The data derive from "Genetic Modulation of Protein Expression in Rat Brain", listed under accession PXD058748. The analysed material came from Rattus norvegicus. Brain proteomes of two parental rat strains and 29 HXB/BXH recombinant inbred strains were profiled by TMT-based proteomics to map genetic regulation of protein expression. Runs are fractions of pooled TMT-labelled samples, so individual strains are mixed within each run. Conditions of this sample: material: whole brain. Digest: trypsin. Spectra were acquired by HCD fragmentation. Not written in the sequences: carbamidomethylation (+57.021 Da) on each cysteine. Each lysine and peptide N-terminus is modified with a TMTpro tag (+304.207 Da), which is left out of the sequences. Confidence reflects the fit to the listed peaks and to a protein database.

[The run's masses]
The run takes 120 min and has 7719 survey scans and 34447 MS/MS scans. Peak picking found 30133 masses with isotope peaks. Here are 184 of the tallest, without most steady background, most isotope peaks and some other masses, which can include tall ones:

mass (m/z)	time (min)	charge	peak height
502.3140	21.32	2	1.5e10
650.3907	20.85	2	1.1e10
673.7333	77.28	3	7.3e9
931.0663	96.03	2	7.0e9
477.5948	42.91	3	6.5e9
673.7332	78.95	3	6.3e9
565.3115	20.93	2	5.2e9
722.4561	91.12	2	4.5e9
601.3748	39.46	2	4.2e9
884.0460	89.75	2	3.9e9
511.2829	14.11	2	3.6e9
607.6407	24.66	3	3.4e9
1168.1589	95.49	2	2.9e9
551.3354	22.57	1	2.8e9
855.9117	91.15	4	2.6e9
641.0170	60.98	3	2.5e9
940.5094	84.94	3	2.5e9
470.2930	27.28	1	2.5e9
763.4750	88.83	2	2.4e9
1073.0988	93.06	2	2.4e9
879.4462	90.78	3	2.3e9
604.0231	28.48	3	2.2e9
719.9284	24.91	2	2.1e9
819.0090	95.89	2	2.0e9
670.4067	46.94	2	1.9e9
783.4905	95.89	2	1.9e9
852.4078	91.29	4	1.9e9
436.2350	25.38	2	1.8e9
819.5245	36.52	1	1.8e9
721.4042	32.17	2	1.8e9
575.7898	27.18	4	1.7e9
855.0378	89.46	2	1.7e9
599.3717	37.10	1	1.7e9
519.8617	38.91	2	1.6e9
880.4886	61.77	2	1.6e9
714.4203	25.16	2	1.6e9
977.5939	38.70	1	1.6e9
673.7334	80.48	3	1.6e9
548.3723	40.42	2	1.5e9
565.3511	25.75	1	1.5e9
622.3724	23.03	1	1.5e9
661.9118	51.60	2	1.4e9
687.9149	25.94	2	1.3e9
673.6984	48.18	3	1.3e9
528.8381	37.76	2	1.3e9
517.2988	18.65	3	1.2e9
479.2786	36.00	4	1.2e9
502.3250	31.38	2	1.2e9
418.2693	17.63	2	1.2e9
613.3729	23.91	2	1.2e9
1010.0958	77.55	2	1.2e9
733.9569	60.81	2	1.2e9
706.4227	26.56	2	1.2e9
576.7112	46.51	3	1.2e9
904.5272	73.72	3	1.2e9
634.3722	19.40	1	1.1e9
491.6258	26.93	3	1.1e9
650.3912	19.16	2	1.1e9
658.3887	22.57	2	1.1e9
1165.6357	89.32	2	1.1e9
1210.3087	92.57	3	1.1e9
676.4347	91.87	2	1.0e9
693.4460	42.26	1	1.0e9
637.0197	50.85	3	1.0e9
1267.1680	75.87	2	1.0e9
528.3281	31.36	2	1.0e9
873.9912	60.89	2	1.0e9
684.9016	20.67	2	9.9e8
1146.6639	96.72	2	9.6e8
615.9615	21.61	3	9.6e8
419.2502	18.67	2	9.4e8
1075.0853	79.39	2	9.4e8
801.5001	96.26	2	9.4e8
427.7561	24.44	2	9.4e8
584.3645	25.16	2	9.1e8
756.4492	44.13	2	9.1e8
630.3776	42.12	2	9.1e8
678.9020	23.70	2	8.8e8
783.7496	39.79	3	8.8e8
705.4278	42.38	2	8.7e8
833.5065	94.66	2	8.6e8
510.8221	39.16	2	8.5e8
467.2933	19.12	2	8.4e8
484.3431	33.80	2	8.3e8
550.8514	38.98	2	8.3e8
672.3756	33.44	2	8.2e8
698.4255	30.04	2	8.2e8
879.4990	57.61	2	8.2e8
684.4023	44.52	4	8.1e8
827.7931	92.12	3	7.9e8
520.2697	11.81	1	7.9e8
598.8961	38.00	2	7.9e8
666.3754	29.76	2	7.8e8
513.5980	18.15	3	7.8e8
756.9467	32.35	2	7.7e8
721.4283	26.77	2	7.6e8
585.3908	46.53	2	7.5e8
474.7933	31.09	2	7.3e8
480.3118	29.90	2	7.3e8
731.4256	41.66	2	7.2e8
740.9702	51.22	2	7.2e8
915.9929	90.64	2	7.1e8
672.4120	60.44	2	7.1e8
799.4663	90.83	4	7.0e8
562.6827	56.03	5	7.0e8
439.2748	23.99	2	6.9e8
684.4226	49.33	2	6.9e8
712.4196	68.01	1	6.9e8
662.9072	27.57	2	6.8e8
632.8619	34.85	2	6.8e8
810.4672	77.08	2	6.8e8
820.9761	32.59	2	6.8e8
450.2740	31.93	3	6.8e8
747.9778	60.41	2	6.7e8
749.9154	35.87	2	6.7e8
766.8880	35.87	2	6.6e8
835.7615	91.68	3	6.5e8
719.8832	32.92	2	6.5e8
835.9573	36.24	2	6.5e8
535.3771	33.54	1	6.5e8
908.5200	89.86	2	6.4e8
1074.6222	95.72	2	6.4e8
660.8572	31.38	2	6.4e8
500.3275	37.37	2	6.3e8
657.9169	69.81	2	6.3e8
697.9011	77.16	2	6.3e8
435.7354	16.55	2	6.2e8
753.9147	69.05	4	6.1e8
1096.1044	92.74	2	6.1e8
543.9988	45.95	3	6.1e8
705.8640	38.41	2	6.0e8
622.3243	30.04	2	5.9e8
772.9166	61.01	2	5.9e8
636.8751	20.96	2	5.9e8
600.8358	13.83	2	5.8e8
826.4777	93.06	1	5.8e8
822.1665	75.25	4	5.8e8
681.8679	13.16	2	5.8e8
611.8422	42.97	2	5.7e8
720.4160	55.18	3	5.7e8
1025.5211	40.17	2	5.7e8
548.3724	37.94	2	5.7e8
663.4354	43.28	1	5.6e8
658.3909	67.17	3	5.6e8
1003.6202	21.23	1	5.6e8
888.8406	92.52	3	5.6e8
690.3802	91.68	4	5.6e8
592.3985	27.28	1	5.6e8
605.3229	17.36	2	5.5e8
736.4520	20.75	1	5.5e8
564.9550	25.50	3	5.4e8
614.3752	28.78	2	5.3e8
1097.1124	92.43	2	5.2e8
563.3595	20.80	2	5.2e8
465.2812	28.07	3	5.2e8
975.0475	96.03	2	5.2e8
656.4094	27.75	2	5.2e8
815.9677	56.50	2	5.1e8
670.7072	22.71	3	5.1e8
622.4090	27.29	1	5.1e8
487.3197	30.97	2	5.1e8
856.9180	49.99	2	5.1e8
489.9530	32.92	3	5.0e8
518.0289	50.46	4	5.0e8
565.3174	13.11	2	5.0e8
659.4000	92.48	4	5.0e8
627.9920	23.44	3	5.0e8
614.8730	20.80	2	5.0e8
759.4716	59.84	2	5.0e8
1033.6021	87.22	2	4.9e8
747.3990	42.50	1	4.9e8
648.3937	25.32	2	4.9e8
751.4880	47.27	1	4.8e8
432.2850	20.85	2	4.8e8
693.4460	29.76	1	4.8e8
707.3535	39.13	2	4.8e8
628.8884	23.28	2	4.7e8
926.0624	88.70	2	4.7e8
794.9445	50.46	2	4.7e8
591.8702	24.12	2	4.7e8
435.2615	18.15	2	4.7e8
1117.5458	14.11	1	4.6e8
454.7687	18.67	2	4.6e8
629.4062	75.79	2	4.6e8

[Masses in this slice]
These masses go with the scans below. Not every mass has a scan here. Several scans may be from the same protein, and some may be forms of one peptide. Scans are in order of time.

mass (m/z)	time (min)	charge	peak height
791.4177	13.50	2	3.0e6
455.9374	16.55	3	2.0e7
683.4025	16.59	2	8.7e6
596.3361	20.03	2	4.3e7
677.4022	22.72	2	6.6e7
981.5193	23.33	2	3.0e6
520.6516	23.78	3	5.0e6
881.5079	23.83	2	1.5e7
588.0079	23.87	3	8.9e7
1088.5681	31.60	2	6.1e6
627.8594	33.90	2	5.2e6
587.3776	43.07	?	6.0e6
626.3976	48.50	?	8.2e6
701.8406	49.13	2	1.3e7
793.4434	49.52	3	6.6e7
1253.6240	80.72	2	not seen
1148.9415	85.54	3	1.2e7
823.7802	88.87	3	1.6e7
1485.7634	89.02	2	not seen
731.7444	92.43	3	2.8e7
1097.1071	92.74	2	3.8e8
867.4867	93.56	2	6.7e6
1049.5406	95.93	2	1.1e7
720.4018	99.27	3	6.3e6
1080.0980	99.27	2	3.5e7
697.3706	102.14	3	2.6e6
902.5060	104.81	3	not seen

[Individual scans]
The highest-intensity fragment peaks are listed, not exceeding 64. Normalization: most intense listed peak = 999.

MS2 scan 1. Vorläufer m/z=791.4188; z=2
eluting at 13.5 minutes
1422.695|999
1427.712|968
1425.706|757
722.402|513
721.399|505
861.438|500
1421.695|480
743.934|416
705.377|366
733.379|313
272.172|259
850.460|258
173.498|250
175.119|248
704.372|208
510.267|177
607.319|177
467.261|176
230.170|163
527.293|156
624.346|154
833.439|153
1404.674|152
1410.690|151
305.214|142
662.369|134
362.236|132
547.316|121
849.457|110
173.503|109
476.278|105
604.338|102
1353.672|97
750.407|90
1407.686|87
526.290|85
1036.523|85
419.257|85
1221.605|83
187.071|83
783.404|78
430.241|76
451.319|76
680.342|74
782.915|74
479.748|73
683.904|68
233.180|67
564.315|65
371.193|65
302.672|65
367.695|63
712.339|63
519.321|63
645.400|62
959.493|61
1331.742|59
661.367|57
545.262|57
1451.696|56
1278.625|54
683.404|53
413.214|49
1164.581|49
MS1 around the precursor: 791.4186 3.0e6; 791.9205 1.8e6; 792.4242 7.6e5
Interpretation: GGGAGEQPPPPSAR [confident]
Ion assignments: y1 at 175.12; cleaved tag at 305.21; b1 at 362.24; y4-NH3 at 413.21; b2 at 419.26; y4 at 430.24; b3 at 476.28; y5-NH3 at 510.27; a4 at 519.32; y5 at 527.29; b4 at 547.32; b5 at 604.34; y6-NH3 at 607.32; y6 at 624.35; y7-NH3 at 704.37; y7 at 721.40; b6 at 733.38; a7 at 833.44; y8 at 849.46; b7 at 861.44

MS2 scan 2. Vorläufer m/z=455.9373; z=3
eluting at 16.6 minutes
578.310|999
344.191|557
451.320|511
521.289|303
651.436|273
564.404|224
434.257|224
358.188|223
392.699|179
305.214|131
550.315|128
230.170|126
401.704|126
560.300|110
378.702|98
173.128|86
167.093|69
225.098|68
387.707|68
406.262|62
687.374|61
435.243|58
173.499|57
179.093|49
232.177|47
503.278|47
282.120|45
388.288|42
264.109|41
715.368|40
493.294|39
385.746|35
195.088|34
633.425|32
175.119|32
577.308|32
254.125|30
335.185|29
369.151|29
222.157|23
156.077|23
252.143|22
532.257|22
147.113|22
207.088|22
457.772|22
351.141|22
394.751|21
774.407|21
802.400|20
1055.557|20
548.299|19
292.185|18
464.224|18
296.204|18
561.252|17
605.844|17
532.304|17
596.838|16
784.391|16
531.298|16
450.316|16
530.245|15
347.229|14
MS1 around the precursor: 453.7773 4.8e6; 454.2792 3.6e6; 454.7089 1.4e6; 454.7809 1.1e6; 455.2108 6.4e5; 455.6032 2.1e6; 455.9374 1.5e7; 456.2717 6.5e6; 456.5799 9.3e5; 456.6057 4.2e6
Interpretation: ESGHSLK [confident]
Ion assignments: GH-CO internal at 167.09; GH internal at 195.09; HS-H2O internal at 207.09; HS internal at 225.10; SGH-H2O internal at 264.11; SGH internal at 282.12; cleaved tag at 305.21; b4 2+ at 358.19; SGHS internal at 369.15; y4-H2O 2+ at 385.75; b5-H2O 2+ at 392.70; y4 2+ at 394.75; b5 2+ at 401.70; a1 at 406.26; b1 at 434.26; y1 at 451.32; y6-H2O 2+ at 457.77; a2 at 493.29; b2-H2O at 503.28; b2 at 521.29; a3 at 550.32; b3-H2O at 560.30; y2 at 564.40; b3 at 578.31; y3-H2O at 633.43; y3 at 651.44; a4 at 687.37; b4 at 715.37; a5 at 774.41; b5-H2O at 784.39; b5 at 802.40

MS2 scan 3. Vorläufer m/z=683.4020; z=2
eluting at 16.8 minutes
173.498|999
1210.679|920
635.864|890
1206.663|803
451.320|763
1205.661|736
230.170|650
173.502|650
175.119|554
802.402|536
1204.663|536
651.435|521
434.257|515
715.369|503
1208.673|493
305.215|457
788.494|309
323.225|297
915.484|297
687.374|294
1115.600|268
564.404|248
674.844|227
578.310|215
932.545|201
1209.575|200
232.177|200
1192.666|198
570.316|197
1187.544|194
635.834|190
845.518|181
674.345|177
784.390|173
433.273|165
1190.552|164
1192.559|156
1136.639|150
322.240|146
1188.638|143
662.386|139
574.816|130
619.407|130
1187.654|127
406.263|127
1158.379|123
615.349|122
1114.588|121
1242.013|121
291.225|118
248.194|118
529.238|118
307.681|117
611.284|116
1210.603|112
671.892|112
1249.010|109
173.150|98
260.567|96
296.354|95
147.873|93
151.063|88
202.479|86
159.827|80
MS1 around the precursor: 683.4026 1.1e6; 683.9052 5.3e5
The same neutral mass as scan 2, in a different charge state and at about the same time. Recurring here: scan 2's b1, b3, b4, b5, y1, y2 and y3.
Interpretation: ESGHSLK [confident]
Ion assignments: cleaved tag at 305.22; a1 at 406.26; b1 at 434.26; y1 at 451.32; y2 at 564.40; b3 at 578.31; y3 at 651.44; a4 at 687.37; b4 at 715.37; b5-H2O at 784.39; y4 at 788.49; b5 at 802.40; y5 at 845.52; b6 at 915.48; y6 at 932.55

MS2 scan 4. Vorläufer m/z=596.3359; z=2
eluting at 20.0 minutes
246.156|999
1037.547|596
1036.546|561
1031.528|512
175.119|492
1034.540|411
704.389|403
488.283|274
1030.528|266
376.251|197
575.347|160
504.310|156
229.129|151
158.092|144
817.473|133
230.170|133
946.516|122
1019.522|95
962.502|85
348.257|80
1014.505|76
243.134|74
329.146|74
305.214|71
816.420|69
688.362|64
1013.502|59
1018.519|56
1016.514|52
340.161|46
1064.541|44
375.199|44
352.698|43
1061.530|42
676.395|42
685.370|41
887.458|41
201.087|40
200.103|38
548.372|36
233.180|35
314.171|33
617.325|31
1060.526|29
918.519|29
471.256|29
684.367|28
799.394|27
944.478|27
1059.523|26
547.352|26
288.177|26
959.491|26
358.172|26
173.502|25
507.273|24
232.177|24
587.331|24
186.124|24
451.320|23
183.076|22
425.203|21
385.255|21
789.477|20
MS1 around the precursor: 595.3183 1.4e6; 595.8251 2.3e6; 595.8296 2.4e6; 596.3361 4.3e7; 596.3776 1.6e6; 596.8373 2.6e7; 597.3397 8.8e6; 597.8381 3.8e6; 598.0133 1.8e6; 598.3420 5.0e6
Interpretation: AQAELEAR [confident]
Ion assignments: y1-NH3 at 158.09; y1 at 175.12; AE-H2O internal at 183.08; QA internal at 200.10; AE internal at 201.09; y2-NH3 at 229.13; EL internal at 243.13; y2 at 246.16; cleaved tag at 305.21; AEL internal at 314.17; QAE internal at 329.15; a1 at 348.26; y3-NH3 at 358.17; y3 at 375.20; b1 at 376.25; y4-NH3 at 471.26; y4 at 488.28; b2 at 504.31; a3 at 547.35; b3 at 575.35; precursor-H2O 2+ at 587.33; y5 at 617.33; a4 at 676.40; y6 at 688.36; b4 at 704.39; a5 at 789.48; y7-NH3 at 799.39; y7 at 816.42; b5 at 817.47; a6 at 918.52; b6 at 946.52

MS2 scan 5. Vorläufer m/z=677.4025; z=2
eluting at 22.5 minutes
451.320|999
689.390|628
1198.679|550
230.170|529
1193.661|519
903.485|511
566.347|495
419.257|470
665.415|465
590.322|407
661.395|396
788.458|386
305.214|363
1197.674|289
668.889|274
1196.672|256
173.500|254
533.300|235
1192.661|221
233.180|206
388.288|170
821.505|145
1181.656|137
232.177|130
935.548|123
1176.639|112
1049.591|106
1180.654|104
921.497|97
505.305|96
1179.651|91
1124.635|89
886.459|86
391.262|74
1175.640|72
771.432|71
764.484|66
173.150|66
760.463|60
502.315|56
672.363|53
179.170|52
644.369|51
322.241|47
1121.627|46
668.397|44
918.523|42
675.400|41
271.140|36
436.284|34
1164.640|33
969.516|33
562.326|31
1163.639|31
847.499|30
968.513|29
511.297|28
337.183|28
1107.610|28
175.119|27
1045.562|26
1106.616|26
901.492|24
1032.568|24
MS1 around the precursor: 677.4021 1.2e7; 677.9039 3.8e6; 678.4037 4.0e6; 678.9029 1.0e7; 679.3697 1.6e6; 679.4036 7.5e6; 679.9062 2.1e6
Interpretation: NNGVVDK [confident]
Ion assignments: NGV internal at 271.14; cleaved tag at 305.21; a1 at 391.26; b1 at 419.26; y1 at 451.32; a2 at 505.31; b2 at 533.30; a3 at 562.33; y2 at 566.35; b3 at 590.32; a4 at 661.40; y3 at 665.42; precursor-H2O 2+ at 668.40; precursor-NH3 2+ at 668.89; b4-NH3 at 672.36; b4 at 689.39; a5 at 760.46; y4 at 764.48; b5-NH3 at 771.43; b5 at 788.46; y5 at 821.51; b6-NH3 at 886.46; b6 at 903.49; y6-NH3 at 918.52; y6 at 935.55

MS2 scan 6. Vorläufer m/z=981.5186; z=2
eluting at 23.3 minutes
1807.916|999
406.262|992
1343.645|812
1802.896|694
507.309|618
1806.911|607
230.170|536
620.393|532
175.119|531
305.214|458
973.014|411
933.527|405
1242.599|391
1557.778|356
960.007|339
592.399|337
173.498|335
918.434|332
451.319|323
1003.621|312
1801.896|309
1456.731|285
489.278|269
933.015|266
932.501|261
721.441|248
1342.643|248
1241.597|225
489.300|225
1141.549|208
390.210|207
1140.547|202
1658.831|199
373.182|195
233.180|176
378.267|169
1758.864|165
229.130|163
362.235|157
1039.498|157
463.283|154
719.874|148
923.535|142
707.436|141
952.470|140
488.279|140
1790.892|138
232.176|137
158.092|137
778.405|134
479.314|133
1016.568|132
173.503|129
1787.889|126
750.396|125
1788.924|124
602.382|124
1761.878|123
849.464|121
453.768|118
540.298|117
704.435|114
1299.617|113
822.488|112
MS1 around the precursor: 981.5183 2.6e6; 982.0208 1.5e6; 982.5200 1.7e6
Interpretation: TTITTTSSSSTTVGSAR [confident]
Ion assignments: y1-NH3 at 158.09; y1 at 175.12; y2-NH3 at 229.13; cleaved tag at 305.21; y4-NH3 at 373.18; a1 at 378.27; y4 at 390.21; b1 at 406.26; a2 at 479.31; y5 at 489.28; b2-H2O at 489.30; b2 at 507.31; a3 at 592.40; b3-H2O at 602.38; b3 at 620.39; b4 at 721.44; y8 at 778.41; b5 at 822.49; b6 at 923.54; y10 at 952.47; precursor-NH3 2+ at 973.01; y11 at 1039.50; y12 at 1140.55; y12 13C at 1141.55; y13 at 1241.60; y14 at 1342.64

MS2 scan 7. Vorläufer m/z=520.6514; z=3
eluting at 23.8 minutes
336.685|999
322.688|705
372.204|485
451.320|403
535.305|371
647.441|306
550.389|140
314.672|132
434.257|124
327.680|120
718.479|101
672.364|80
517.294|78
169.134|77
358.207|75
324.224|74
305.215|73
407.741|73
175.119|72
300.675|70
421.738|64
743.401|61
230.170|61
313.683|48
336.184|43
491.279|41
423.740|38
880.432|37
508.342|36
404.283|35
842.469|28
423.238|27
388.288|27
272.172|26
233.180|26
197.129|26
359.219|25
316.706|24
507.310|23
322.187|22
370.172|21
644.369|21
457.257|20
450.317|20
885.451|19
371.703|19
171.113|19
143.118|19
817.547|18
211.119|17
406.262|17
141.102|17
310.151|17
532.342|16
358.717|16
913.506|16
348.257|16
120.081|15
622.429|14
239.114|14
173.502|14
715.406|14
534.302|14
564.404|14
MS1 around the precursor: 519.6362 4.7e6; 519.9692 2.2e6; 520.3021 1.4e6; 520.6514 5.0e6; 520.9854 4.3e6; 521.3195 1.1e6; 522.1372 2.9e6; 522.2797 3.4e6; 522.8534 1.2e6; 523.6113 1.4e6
Interpretation: ETHAVAPVK [confident]
Ion assignments: AV-CO internal at 143.12; PV-CO internal at 169.13; AV internal at 171.11; PV internal at 197.13; TH-CO internal at 211.12; TH internal at 239.11; cleaved tag at 305.22; THA internal at 310.15; y3 2+ at 324.22; b3-H2O 2+ at 327.68; b3 2+ at 336.69; b4 2+ at 372.20; a1 at 406.26; b5 2+ at 421.74; b1 at 434.26; y1 at 451.32; b6 2+ at 457.26; a2 at 507.31; b2-H2O at 517.29; b2 at 535.31; y2 at 550.39; a3 at 644.37; y3 at 647.44; b3 at 672.36; a4 at 715.41; y4 at 718.48; b4 at 743.40; y5 at 817.55; b5 at 842.47; b6 at 913.51

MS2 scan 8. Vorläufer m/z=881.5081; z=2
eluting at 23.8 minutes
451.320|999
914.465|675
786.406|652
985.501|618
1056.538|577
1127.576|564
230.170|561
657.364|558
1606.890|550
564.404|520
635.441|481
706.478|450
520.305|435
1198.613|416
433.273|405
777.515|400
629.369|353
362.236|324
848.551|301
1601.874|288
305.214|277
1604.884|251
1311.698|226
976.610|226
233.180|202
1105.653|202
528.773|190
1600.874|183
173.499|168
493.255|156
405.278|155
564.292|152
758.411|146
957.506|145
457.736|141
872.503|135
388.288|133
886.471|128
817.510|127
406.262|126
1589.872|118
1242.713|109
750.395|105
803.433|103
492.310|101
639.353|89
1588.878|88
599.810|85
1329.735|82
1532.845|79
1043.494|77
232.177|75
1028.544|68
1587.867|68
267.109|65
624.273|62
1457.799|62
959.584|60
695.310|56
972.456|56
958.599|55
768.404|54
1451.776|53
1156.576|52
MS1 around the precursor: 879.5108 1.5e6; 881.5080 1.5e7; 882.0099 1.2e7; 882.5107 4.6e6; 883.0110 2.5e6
Interpretation: GASHEQAAAALK [confident]
Ion assignments: HE internal at 267.11; cleaved tag at 305.21; b1 at 362.24; a2 at 405.28; b2 at 433.27; y1 at 451.32; b6 2+ at 457.74; a3 at 492.31; b7 2+ at 493.26; b3 at 520.31; b8 2+ at 528.77; b9 2+ at 564.29; y2 at 564.40; b10 2+ at 599.81; a4 at 629.37; y3 at 635.44; b4-H2O at 639.35; b4 at 657.36; y4 at 706.48; a5 at 758.41; y5 at 777.52; b5 at 786.41; y6 at 848.55; precursor-H2O 2+ at 872.50; a6 at 886.47; b6 at 914.47; a7 at 957.51; y7-NH3 at 959.58; y7 at 976.61; b7 at 985.50; a8 at 1028.54; b8 at 1056.54; y8 at 1105.65; b9 at 1127.58; b10 at 1198.61; y9 at 1242.71; b11 at 1311.70; y10 at 1329.74

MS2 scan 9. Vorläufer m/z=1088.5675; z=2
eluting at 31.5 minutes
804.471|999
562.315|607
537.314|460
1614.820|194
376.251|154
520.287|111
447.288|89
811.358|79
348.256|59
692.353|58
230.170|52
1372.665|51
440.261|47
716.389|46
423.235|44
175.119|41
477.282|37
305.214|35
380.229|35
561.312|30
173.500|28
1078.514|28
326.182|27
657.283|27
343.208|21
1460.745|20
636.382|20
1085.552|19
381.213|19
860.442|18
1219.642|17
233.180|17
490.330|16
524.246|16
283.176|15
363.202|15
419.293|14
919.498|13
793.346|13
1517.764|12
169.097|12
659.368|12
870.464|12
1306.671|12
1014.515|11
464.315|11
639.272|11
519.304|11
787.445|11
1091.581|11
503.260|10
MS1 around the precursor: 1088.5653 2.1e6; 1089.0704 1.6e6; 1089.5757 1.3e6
Interpretation: AADPGPGSGAATDPAVPPPAR [confident]
Ion assignments: PA internal at 169.10; y1 at 175.12; cleaved tag at 305.21; y3-NH3 at 326.18; y3 at 343.21; a1 at 348.26; PPPA internal at 363.20; b1 at 376.25; a2 at 419.29; y4-NH3 at 423.24; y4 at 440.26; b2 at 447.29; y5-NH3 at 520.29; y5 at 537.31; b3 at 562.32; y6 at 636.38; b4 at 659.37; b5 at 716.39; y8-NH3 at 787.45; y8 at 804.47; b7 at 870.46; y9 at 919.50; b9 at 1014.52; b10 at 1085.55; y11 at 1091.58; y13 at 1219.64; y14 at 1306.67; b13 at 1372.67; y16 at 1460.75; y17 at 1517.76; y18 at 1614.82

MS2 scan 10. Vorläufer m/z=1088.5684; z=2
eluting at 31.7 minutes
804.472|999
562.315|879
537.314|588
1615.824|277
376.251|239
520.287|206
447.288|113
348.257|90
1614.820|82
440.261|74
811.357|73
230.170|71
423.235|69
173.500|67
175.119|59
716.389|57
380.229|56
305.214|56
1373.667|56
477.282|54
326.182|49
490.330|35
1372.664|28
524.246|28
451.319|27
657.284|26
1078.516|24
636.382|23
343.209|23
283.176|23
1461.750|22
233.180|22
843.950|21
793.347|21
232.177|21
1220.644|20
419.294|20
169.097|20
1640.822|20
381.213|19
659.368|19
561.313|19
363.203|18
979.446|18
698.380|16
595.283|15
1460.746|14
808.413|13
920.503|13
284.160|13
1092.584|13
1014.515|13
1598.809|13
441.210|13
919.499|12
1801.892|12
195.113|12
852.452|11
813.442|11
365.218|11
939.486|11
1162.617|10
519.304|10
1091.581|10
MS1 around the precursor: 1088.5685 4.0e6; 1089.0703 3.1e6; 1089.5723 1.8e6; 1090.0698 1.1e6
Same precursor as scan 9 and at about the same time. Shared peaks include that scan's y4, y5, y6, y8, y9, y11, y16 and y18.
Interpretation: AADPGPGSGAATDPAVPPPAR [confident]
Ion assignments: PA internal at 169.10; y1 at 175.12; PP internal at 195.11; cleaved tag at 305.21; y3-NH3 at 326.18; y3 at 343.21; a1 at 348.26; PPPA internal at 363.20; PAVP internal at 365.22; b1 at 376.25; a2 at 419.29; y4-NH3 at 423.24; y4 at 440.26; PGSGAA internal at 441.21; b2 at 447.29; y5-NH3 at 520.29; y5 at 537.31; b3 at 562.32; y6 at 636.38; b4 at 659.37; b5-H2O at 698.38; b5 at 716.39; y8 at 804.47; b6 at 813.44; b7-H2O at 852.45; y9 at 919.50; y9 13C at 920.50; b8-H2O at 939.49; b9 at 1014.52; y11 at 1091.58; y11 13C at 1092.58; y12 at 1162.62; b13 at 1372.66; y16 at 1460.75; y16 13C at 1461.75; y18 at 1614.82

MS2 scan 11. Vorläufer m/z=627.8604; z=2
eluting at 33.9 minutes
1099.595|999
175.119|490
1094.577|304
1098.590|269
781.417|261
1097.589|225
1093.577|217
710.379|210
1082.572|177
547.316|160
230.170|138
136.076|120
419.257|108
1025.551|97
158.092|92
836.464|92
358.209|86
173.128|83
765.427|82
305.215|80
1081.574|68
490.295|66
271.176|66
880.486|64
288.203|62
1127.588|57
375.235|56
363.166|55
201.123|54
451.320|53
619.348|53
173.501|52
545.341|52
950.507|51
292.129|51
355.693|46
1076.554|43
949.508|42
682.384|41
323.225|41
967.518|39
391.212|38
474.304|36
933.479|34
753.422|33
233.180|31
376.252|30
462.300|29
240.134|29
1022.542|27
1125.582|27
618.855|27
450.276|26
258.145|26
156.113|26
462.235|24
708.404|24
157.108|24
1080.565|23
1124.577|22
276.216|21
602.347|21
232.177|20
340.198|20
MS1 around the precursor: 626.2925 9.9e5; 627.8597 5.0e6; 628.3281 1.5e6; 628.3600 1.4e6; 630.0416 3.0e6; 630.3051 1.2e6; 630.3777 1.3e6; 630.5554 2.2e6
Interpretation: NAGYAVSLR [confident]
Ion assignments: immonium Y at 136.08; y1-H2O at 157.11; y1-NH3 at 158.09; y1 at 175.12; AVS-H2O internal at 240.13; AVS internal at 258.15; y2-NH3 at 271.18; y2 at 288.20; AGY internal at 292.13; cleaved tag at 305.22; y3-NH3 at 358.21; AGYA internal at 363.17; y3 at 375.24; b1 at 419.26; a2 at 462.30; y4 at 474.30; b2 at 490.30; y5 at 545.34; b3 at 547.32; precursor-H2O 2+ at 618.86; precursor-NH3 2+ at 619.35; a4 at 682.38; y6 at 708.40; b4 at 710.38; a5 at 753.42; y7 at 765.43; b5 at 781.42; y8 at 836.46; b6 at 880.49; b7-H2O at 949.51; b7 at 967.52

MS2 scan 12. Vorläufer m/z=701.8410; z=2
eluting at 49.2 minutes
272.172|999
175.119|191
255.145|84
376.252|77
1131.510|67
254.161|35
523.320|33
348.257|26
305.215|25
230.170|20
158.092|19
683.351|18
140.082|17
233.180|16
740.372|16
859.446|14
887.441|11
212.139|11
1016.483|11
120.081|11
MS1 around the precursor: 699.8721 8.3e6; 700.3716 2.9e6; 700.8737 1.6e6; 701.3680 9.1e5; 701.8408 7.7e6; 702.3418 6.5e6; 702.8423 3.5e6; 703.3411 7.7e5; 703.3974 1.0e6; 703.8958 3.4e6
Interpretation: AFCGFEDPR [confident]
Ion assignments: immonium F at 120.08; y1-NH3 at 158.09; y1 at 175.12; y2-H2O at 254.16; y2-NH3 at 255.15; y2 at 272.17; cleaved tag at 305.22; a1 at 348.26; b1 at 376.25; b2 at 523.32; b3 at 683.35; b4 at 740.37; a5 at 859.45; b5 at 887.44; b6 at 1016.48; b7 at 1131.51

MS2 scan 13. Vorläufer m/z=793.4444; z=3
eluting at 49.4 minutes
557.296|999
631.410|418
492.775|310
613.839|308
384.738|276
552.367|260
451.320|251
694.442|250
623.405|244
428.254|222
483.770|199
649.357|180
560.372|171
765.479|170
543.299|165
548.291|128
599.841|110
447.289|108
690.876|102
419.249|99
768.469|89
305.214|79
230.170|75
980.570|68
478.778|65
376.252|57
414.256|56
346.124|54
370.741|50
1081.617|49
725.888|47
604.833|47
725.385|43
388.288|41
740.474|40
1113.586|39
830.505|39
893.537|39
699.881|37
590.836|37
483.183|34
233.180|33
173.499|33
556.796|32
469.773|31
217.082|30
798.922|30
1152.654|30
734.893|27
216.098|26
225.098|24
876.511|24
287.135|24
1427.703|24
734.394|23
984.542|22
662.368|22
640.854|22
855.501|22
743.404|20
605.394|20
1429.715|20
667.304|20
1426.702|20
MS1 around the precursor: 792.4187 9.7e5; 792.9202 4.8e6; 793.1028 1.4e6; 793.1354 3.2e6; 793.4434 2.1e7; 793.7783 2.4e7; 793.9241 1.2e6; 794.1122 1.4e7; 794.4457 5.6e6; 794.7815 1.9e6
Interpretation: AALAHSEEIATSQAAATK [confident]
Ion assignments: SQ internal at 216.10; SE internal at 217.08; HS internal at 225.10; SQA internal at 287.14; cleaved tag at 305.21; SEE internal at 346.12; b1 at 376.25; b5 2+ at 384.74; b6-H2O 2+ at 419.25; b6 2+ at 428.25; b2 at 447.29; y1 at 451.32; HSEE internal at 483.18; b7-H2O 2+ at 483.77; b7 2+ at 492.78; b8-H2O 2+ at 548.29; y2 at 552.37; b8 2+ at 557.30; b3 at 560.37; b9-H2O 2+ at 604.83; y3-H2O at 605.39; b9 2+ at 613.84; y3 at 623.41; b4 at 631.41; b10 2+ at 649.36; b11-H2O 2+ at 690.88; y4 at 694.44; b11 2+ at 699.88; b12-H2O 2+ at 734.39; b12-H2O 2+ 13C at 734.89; a5 at 740.47; b12 2+ at 743.40; y5 at 765.48; b5 at 768.47; b6 at 855.50; y6-NH3 at 876.51; y6 at 893.54; y7 at 980.57; b7 at 984.54; y8 at 1081.62; b8 at 1113.59; y9 at 1152.65

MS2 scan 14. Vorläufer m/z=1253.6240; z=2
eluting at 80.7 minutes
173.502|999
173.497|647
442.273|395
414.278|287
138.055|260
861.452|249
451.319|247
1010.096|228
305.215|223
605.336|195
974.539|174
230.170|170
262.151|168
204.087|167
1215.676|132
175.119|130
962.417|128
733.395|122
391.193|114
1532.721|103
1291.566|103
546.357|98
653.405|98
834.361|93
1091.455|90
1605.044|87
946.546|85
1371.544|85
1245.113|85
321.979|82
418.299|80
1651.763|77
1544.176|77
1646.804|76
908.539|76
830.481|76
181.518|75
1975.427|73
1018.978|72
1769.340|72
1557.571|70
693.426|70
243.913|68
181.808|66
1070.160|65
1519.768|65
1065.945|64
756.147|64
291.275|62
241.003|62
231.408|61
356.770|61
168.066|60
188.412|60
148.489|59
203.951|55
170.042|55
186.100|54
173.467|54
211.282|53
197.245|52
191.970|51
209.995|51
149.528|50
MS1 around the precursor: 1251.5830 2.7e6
Interpretation: HYQQLLQSLEQGEQEESR [confident]
Ion assignments: y1 at 175.12; y2 at 262.15; cleaved tag at 305.22; y3 at 391.19; a1 at 414.28; b1 at 442.27; b2 at 605.34; b3 at 733.40; y7 at 834.36; b4 at 861.45; a5 at 946.55; y8 at 962.42; b5 at 974.54; y9 at 1091.46; b7 at 1215.68; precursor-NH3 2+ at 1245.11; y11 at 1291.57; y13 at 1532.72

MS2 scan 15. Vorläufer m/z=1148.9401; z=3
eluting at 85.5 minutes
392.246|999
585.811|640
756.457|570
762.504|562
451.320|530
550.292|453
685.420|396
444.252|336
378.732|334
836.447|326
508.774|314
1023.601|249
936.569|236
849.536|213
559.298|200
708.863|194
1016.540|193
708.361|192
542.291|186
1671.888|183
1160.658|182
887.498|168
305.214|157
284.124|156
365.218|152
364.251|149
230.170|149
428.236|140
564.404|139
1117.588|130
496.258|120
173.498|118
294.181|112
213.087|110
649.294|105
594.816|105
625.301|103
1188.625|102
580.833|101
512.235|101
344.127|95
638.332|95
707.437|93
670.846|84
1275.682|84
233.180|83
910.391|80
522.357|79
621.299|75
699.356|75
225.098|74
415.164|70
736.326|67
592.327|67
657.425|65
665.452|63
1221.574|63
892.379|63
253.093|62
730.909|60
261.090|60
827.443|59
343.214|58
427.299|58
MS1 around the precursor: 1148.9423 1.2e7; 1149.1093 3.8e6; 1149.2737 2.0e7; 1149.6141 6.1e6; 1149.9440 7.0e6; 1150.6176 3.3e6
Interpretation: SPPVAMETASTGVAAVPDALDHSSSPTLK [confident]
Ion assignments: PD internal at 213.09; HS internal at 225.10; DH internal at 253.09; ME internal at 261.09; PDA internal at 284.12; PPV internal at 294.18; cleaved tag at 305.21; a1 at 364.25; PPVA internal at 365.22; b1 at 392.25; y1 at 451.32; PPVAM internal at 496.26; PDALD internal at 512.24; y2 at 564.40; y8 2+ at 580.83; PPVAME internal at 625.30; PDALDH internal at 649.29; a4 at 657.43; y3 at 665.45; b4 at 685.42; b5 at 756.46; y4 at 762.50; y13-H2O 2+ at 827.44; y13 2+ at 836.45; y5 at 849.54; b6 at 887.50; y6 at 936.57; b7 at 1016.54; y7 at 1023.60; b8 at 1117.59; y8 at 1160.66; b9 at 1188.63; y13 at 1671.89

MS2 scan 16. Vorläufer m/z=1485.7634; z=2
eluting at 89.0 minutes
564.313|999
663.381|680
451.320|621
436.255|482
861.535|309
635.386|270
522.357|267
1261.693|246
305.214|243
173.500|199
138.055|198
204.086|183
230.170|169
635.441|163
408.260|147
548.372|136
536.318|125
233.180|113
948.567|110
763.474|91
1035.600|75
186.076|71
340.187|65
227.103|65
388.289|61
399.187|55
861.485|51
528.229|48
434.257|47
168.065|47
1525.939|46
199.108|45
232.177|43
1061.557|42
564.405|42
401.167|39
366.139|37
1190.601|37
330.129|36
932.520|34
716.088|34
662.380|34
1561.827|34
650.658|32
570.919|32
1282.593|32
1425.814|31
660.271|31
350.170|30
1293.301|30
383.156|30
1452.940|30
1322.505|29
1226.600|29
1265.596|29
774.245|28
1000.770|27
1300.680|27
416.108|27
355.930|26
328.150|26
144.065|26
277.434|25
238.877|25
Interpretation: MQVPTAEEMSSLTPESSPELAK [confident]
Ion assignments: PT internal at 199.11; PE internal at 227.10; cleaved tag at 305.21; TPE internal at 328.15; AEE internal at 330.13; PEL internal at 340.19; PTAE internal at 399.19; PESS internal at 401.17; a1 at 408.26; b1 at 436.26; y1 at 451.32; y2 at 522.36; PTAEE internal at 528.23; a2 at 536.32; b2 at 564.31; a3 at 635.39; y3 at 635.44; b3 at 663.38; b5 at 861.49; y5 at 861.54; b6 at 932.52; y6 at 948.57; y7 at 1035.60; b7 at 1061.56; b8 at 1190.60; y9 at 1261.69

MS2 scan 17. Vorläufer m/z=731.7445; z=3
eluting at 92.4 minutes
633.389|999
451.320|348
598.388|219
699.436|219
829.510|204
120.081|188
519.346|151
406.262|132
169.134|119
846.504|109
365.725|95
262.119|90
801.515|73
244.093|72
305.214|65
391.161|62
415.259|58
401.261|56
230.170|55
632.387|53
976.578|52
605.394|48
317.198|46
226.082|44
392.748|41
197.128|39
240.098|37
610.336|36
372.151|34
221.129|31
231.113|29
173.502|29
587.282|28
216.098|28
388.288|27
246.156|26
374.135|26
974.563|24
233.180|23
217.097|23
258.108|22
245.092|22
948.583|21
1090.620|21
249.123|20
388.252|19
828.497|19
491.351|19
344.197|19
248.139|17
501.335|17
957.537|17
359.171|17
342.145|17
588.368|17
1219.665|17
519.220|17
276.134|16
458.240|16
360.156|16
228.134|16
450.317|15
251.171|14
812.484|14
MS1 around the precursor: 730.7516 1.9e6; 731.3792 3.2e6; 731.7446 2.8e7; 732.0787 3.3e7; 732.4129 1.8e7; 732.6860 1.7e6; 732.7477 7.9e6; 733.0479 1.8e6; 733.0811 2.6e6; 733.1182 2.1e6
Interpretation: TLNPVFNEQFTFK [confident]
Ion assignments: immonium F at 120.08; PV-CO internal at 169.13; PV internal at 197.13; NE-CO internal at 216.10; FT-CO internal at 221.13; NE-H2O internal at 226.08; LN internal at 228.13; FT-H2O internal at 231.11; EQ-H2O internal at 240.10; NE internal at 244.09; QF-CO internal at 248.14; FT internal at 249.12; EQ internal at 258.11; FN internal at 262.12; QF internal at 276.13; cleaved tag at 305.21; PVF internal at 344.20; NEQ internal at 372.15; FNE internal at 391.16; b1 at 406.26; y1 at 451.32; NPVF internal at 458.24; a2 at 491.35; b2-H2O at 501.34; FNEQ internal at 519.22; b2 at 519.35; PVFNE internal at 587.28; y2 at 598.39; a3 at 605.39; b3 at 633.39; y3 at 699.44; a5 at 801.52; b5-NH3 at 812.48; y4-H2O at 828.50; b5 at 829.51; y4 at 846.50; a6 at 948.58; y5-NH3 at 957.54; y5 at 974.56; b6 at 976.58; b7 at 1090.62; b8 at 1219.67

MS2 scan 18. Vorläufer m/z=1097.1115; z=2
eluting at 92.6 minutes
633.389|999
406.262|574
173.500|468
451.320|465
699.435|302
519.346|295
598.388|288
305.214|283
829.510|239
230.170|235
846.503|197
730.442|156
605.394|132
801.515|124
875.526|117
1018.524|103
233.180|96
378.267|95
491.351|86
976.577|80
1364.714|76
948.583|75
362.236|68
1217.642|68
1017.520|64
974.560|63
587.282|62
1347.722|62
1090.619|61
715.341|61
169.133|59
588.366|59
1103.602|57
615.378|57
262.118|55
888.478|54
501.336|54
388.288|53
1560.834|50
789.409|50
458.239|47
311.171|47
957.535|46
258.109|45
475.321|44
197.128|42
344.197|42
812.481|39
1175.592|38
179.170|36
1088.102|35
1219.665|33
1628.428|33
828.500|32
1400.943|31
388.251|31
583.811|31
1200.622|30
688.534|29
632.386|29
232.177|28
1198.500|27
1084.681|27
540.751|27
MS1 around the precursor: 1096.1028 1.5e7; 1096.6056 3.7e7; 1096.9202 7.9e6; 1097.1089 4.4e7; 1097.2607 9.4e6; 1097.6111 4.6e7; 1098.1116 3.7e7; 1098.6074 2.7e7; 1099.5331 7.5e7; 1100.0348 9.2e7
The same neutral mass as scan 17, in a different charge state and at about the same time. The peaks in common include that scan's b6, b7, b8, y1, y2, y3, y4 and y5.
Interpretation: TLNPVFNEQFTFK [confident]
Ion assignments: PV-CO internal at 169.13; PV internal at 197.13; EQ internal at 258.11; FN internal at 262.12; cleaved tag at 305.21; NPV internal at 311.17; PVF internal at 344.20; a1 at 378.27; b1 at 406.26; y1 at 451.32; NPVF internal at 458.24; a2 at 491.35; b2-H2O at 501.34; b2 at 519.35; PVFNE internal at 587.28; y2 at 598.39; a3 at 605.39; b3-H2O at 615.38; b3 at 633.39; y3 at 699.44; PVFNEQ internal at 715.34; b4 at 730.44; a5 at 801.52; b5-NH3 at 812.48; y4-H2O at 828.50; b5 at 829.51; y4 at 846.50; a6 at 948.58; y5-NH3 at 957.54; y5 at 974.56; b6 at 976.58; precursor-H2O 2+ at 1088.10; b7 at 1090.62; y6 at 1103.60; y7-NH3 at 1200.62; y7 at 1217.64; b8 at 1219.67; b9 at 1347.72; y8 at 1364.71; y10 at 1560.83

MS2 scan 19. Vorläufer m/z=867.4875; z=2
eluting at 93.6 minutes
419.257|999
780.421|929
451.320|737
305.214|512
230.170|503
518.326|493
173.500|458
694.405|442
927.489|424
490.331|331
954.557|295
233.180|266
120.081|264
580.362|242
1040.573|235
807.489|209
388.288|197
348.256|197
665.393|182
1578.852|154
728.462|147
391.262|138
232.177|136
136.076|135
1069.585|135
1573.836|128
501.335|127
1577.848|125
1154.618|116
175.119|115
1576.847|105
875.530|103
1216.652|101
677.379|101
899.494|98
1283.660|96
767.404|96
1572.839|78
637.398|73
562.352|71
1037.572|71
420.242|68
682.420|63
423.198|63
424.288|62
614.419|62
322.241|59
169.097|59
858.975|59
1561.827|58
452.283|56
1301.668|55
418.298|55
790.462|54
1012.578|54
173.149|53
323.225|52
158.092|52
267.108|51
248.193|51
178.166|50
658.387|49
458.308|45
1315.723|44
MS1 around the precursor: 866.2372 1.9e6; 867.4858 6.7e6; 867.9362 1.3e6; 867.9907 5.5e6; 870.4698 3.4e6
Interpretation: NVFDFLNEK [confident]
Ion assignments: immonium F at 120.08; cleaved tag at 305.21; a1 at 391.26; b1 at 419.26; y1 at 451.32; a2 at 490.33; b2 at 518.33; y2-H2O at 562.35; y2 at 580.36; a3 at 637.40; b3 at 665.39; y3-NH3 at 677.38; y3 at 694.41; b4 at 780.42; y4-NH3 at 790.46; y4 at 807.49; precursor-NH3 2+ at 858.98; a5 at 899.49; b5 at 927.49; y5 at 954.56; a6 at 1012.58; b6 at 1040.57; y6 at 1069.59; b7 at 1154.62; y7 at 1216.65; b8 at 1283.66; y8 at 1315.72

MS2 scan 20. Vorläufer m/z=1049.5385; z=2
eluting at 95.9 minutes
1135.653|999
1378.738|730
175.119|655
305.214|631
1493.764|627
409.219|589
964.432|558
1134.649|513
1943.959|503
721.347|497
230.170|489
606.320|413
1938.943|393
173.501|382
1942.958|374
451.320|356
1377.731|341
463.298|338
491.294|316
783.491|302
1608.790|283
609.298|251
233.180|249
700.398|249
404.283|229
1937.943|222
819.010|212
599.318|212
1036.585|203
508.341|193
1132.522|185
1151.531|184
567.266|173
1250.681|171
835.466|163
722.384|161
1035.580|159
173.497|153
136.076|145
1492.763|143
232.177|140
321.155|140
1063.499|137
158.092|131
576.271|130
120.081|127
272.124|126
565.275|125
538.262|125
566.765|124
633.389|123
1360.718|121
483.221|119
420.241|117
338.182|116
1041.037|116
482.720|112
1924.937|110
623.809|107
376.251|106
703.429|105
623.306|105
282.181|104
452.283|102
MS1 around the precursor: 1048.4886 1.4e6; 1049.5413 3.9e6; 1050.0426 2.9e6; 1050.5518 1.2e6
Interpretation: WDDQDVSLLLAEAYR [confident]
Ion assignments: immonium Y at 136.08; y1-NH3 at 158.09; y1 at 175.12; AEA internal at 272.12; cleaved tag at 305.21; y2-NH3 at 321.16; y2 at 338.18; y3 at 409.22; a1 at 463.30; b1 at 491.29; y4 at 538.26; b2 at 606.32; y5 at 609.30; b3 at 721.35; y6 at 722.38; y7 at 835.47; b5 at 964.43; y9 at 1035.58; y9 13C at 1036.59; precursor-NH3 2+ at 1041.04; b6 at 1063.50; b7-H2O at 1132.52; y10 at 1134.65; y12-NH3 at 1360.72; y12 at 1377.73; y13 at 1492.76

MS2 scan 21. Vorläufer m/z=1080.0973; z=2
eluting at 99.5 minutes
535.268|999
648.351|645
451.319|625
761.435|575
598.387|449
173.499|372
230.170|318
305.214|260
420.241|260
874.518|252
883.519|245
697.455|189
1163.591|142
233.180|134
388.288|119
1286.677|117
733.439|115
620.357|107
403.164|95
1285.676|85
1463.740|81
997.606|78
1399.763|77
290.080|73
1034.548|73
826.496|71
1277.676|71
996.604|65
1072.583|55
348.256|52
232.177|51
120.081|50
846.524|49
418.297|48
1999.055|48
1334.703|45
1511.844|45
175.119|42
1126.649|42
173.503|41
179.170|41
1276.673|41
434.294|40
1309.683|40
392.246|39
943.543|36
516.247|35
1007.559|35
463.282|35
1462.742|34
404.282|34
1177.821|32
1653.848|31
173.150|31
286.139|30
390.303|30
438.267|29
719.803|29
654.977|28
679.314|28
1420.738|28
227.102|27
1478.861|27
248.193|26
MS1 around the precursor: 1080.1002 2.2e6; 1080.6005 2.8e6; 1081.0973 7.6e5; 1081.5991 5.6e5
Interpretation: DDIIICEIGEVFK [confident]
Ion assignments: immonium F at 120.08; GEV internal at 286.14; CE internal at 290.08; cleaved tag at 305.21; a1 at 392.25; ICE internal at 403.16; b1 at 420.24; y1-NH3 at 434.29; y1 at 451.32; IICE internal at 516.25; b2 at 535.27; y2 at 598.39; a3 at 620.36; b3 at 648.35; y3 at 697.46; a4 at 733.44; b4 at 761.44; y4 at 826.50; a5 at 846.52; b5 at 874.52; y5 at 883.52; y6 at 996.60; y6 13C at 997.61; b6 at 1034.55; b7 at 1163.59; b8 at 1276.67; y8 at 1285.68; y8 13C at 1286.68; b10 at 1462.74; y10 at 1511.84

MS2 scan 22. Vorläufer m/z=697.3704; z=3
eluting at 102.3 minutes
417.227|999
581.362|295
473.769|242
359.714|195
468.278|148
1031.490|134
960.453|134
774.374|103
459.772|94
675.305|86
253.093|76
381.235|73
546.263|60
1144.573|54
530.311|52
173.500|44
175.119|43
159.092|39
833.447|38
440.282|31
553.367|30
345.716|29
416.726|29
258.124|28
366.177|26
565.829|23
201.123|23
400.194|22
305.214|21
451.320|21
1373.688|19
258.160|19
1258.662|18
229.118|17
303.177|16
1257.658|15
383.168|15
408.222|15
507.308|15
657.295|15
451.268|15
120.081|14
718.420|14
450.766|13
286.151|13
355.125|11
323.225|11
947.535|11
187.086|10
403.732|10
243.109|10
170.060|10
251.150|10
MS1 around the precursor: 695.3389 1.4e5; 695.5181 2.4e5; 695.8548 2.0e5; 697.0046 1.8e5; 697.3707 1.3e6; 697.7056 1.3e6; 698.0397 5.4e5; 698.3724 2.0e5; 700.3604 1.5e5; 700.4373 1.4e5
Interpretation: YLHDLLAWVEENQR [confident]
Ion assignments: immonium W at 159.09; y1 at 175.12; DL-CO internal at 201.12; DL internal at 229.12; NQ internal at 243.11; LH internal at 251.15; HD internal at 253.09; AW internal at 258.12; y2-NH3 at 286.15; y2 at 303.18; cleaved tag at 305.21; b3 2+ at 359.71; LHD internal at 366.18; y3-NH3 at 400.19; b4-H2O 2+ at 408.22; a1 at 440.28; b1 at 468.28; b5 2+ at 473.77; b6 2+ at 530.31; y4 at 546.26; a2 at 553.37; b7 2+ at 565.83; b2 at 581.36; y5-H2O at 657.30; y5 at 675.31; b3 at 718.42; y6 at 774.37; b4 at 833.45; y7 at 960.45; y8 at 1031.49; y9 at 1144.57; y10 at 1257.66; y10 13C at 1258.66

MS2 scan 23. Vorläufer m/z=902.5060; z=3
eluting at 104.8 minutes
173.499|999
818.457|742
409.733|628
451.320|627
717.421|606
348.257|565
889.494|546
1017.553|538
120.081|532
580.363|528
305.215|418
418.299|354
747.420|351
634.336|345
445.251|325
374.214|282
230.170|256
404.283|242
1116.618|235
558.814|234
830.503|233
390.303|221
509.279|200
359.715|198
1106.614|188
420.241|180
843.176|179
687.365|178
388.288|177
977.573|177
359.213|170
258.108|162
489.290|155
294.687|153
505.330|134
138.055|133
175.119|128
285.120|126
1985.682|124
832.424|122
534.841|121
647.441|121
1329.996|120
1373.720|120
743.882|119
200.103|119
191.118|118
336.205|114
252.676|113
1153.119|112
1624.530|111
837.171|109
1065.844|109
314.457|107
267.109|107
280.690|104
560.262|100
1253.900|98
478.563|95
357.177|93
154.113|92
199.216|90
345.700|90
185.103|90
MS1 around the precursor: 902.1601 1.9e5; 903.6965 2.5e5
Interpretation: DVDLAAQVQELLEFLHEK [confident]
Ion assignments: immonium F at 120.08; AQ internal at 200.10; QE internal at 258.11; HE internal at 267.11; cleaved tag at 305.22; VQE internal at 357.18; y3 2+ at 359.21; b1 at 420.24; y1 at 451.32; y5 2+ at 489.29; y2 at 580.36; b3 at 634.34; y3 at 717.42; b4 at 747.42; b5 at 818.46; y4 at 830.50; b6 at 889.49; y5 at 977.57; b7 at 1017.55; y6 at 1106.61; b8 at 1116.62; b10 at 1373.72

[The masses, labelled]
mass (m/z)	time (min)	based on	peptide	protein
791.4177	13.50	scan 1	GGGAGEQPPPPSAR	Brsk1
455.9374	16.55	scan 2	ESGHSLK	Samm50
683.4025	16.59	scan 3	ESGHSLK	Samm50
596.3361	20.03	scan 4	AQAELEAR	Plec
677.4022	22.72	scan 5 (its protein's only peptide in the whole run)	NNGVVDK	Atic (rests on one peptide)
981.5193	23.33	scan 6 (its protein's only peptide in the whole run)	TTITTTSSSSTTVGSAR	Myadm (rests on one peptide)
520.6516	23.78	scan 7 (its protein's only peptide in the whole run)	ETHAVAPVK	Hk2 (rests on one peptide)
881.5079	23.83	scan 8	GASHEQAAAALK	Dlg2
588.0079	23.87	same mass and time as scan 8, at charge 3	GASHEQAAAALK	Dlg2
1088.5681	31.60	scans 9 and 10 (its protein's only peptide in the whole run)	AADPGPGSGAATDPAVPPPAR	Ppp1r12c (rests on one peptide)
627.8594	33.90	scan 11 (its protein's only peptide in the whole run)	NAGYAVSLR	Synj2bp (rests on one peptide)
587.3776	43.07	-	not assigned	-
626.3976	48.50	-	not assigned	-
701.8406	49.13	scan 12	AFCGFEDPR	Plec
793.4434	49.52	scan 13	AALAHSEEIATSQAAATK	Plec
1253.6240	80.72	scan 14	HYQQLLQSLEQGEQEESR	Plec
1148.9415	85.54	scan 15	SPPVAMETASTGVAAVPDALDHSSSPTLK	Rtn1
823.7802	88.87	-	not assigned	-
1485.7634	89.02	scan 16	MQVPTAEEMSSLTPESSPELAK	Brsk1
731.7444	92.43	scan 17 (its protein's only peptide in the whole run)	TLNPVFNEQFTFK	Syt1 (rests on one peptide)
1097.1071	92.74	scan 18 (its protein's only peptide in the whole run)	TLNPVFNEQFTFK	Syt1 (rests on one peptide)
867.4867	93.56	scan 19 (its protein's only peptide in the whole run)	NVFDFLNEK	Zgpat (rests on one peptide)
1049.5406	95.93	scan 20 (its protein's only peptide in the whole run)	WDDQDVSLLLAEAYR	Tbc1d22a (rests on one peptide)
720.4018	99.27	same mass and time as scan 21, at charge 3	DDIIICEIGEVFK	Samm50
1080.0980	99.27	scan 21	DDIIICEIGEVFK	Samm50
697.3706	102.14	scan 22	YLHDLLAWVEENQR	Plec
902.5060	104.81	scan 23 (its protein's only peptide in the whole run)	DVDLAAQVQELLEFLHEK	Kalrn (rests on one peptide)

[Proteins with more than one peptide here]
- Scans 1 and 16: 2 peptides of Serine/threonine-protein kinase BRSK1 (Brsk1, B2DD29). These scans cover residues 485-498 and 571-592 of its 778 residues.
- Scans 2, 3 and 21: 2 peptides of Sorting and assembly machinery component 50 homolog (Samm50, Q6AXV4). These scans cover residues 60-72 and 249-255 of its 469 residues.
- Scans 4, 12, 13, 14 and 22: 5 peptides of Plectin (Plec, P30427). These scans cover residues 664-677, 1104-1121, 1524-1531, 2747-2764 and 4495-4503 of its 4687 residues.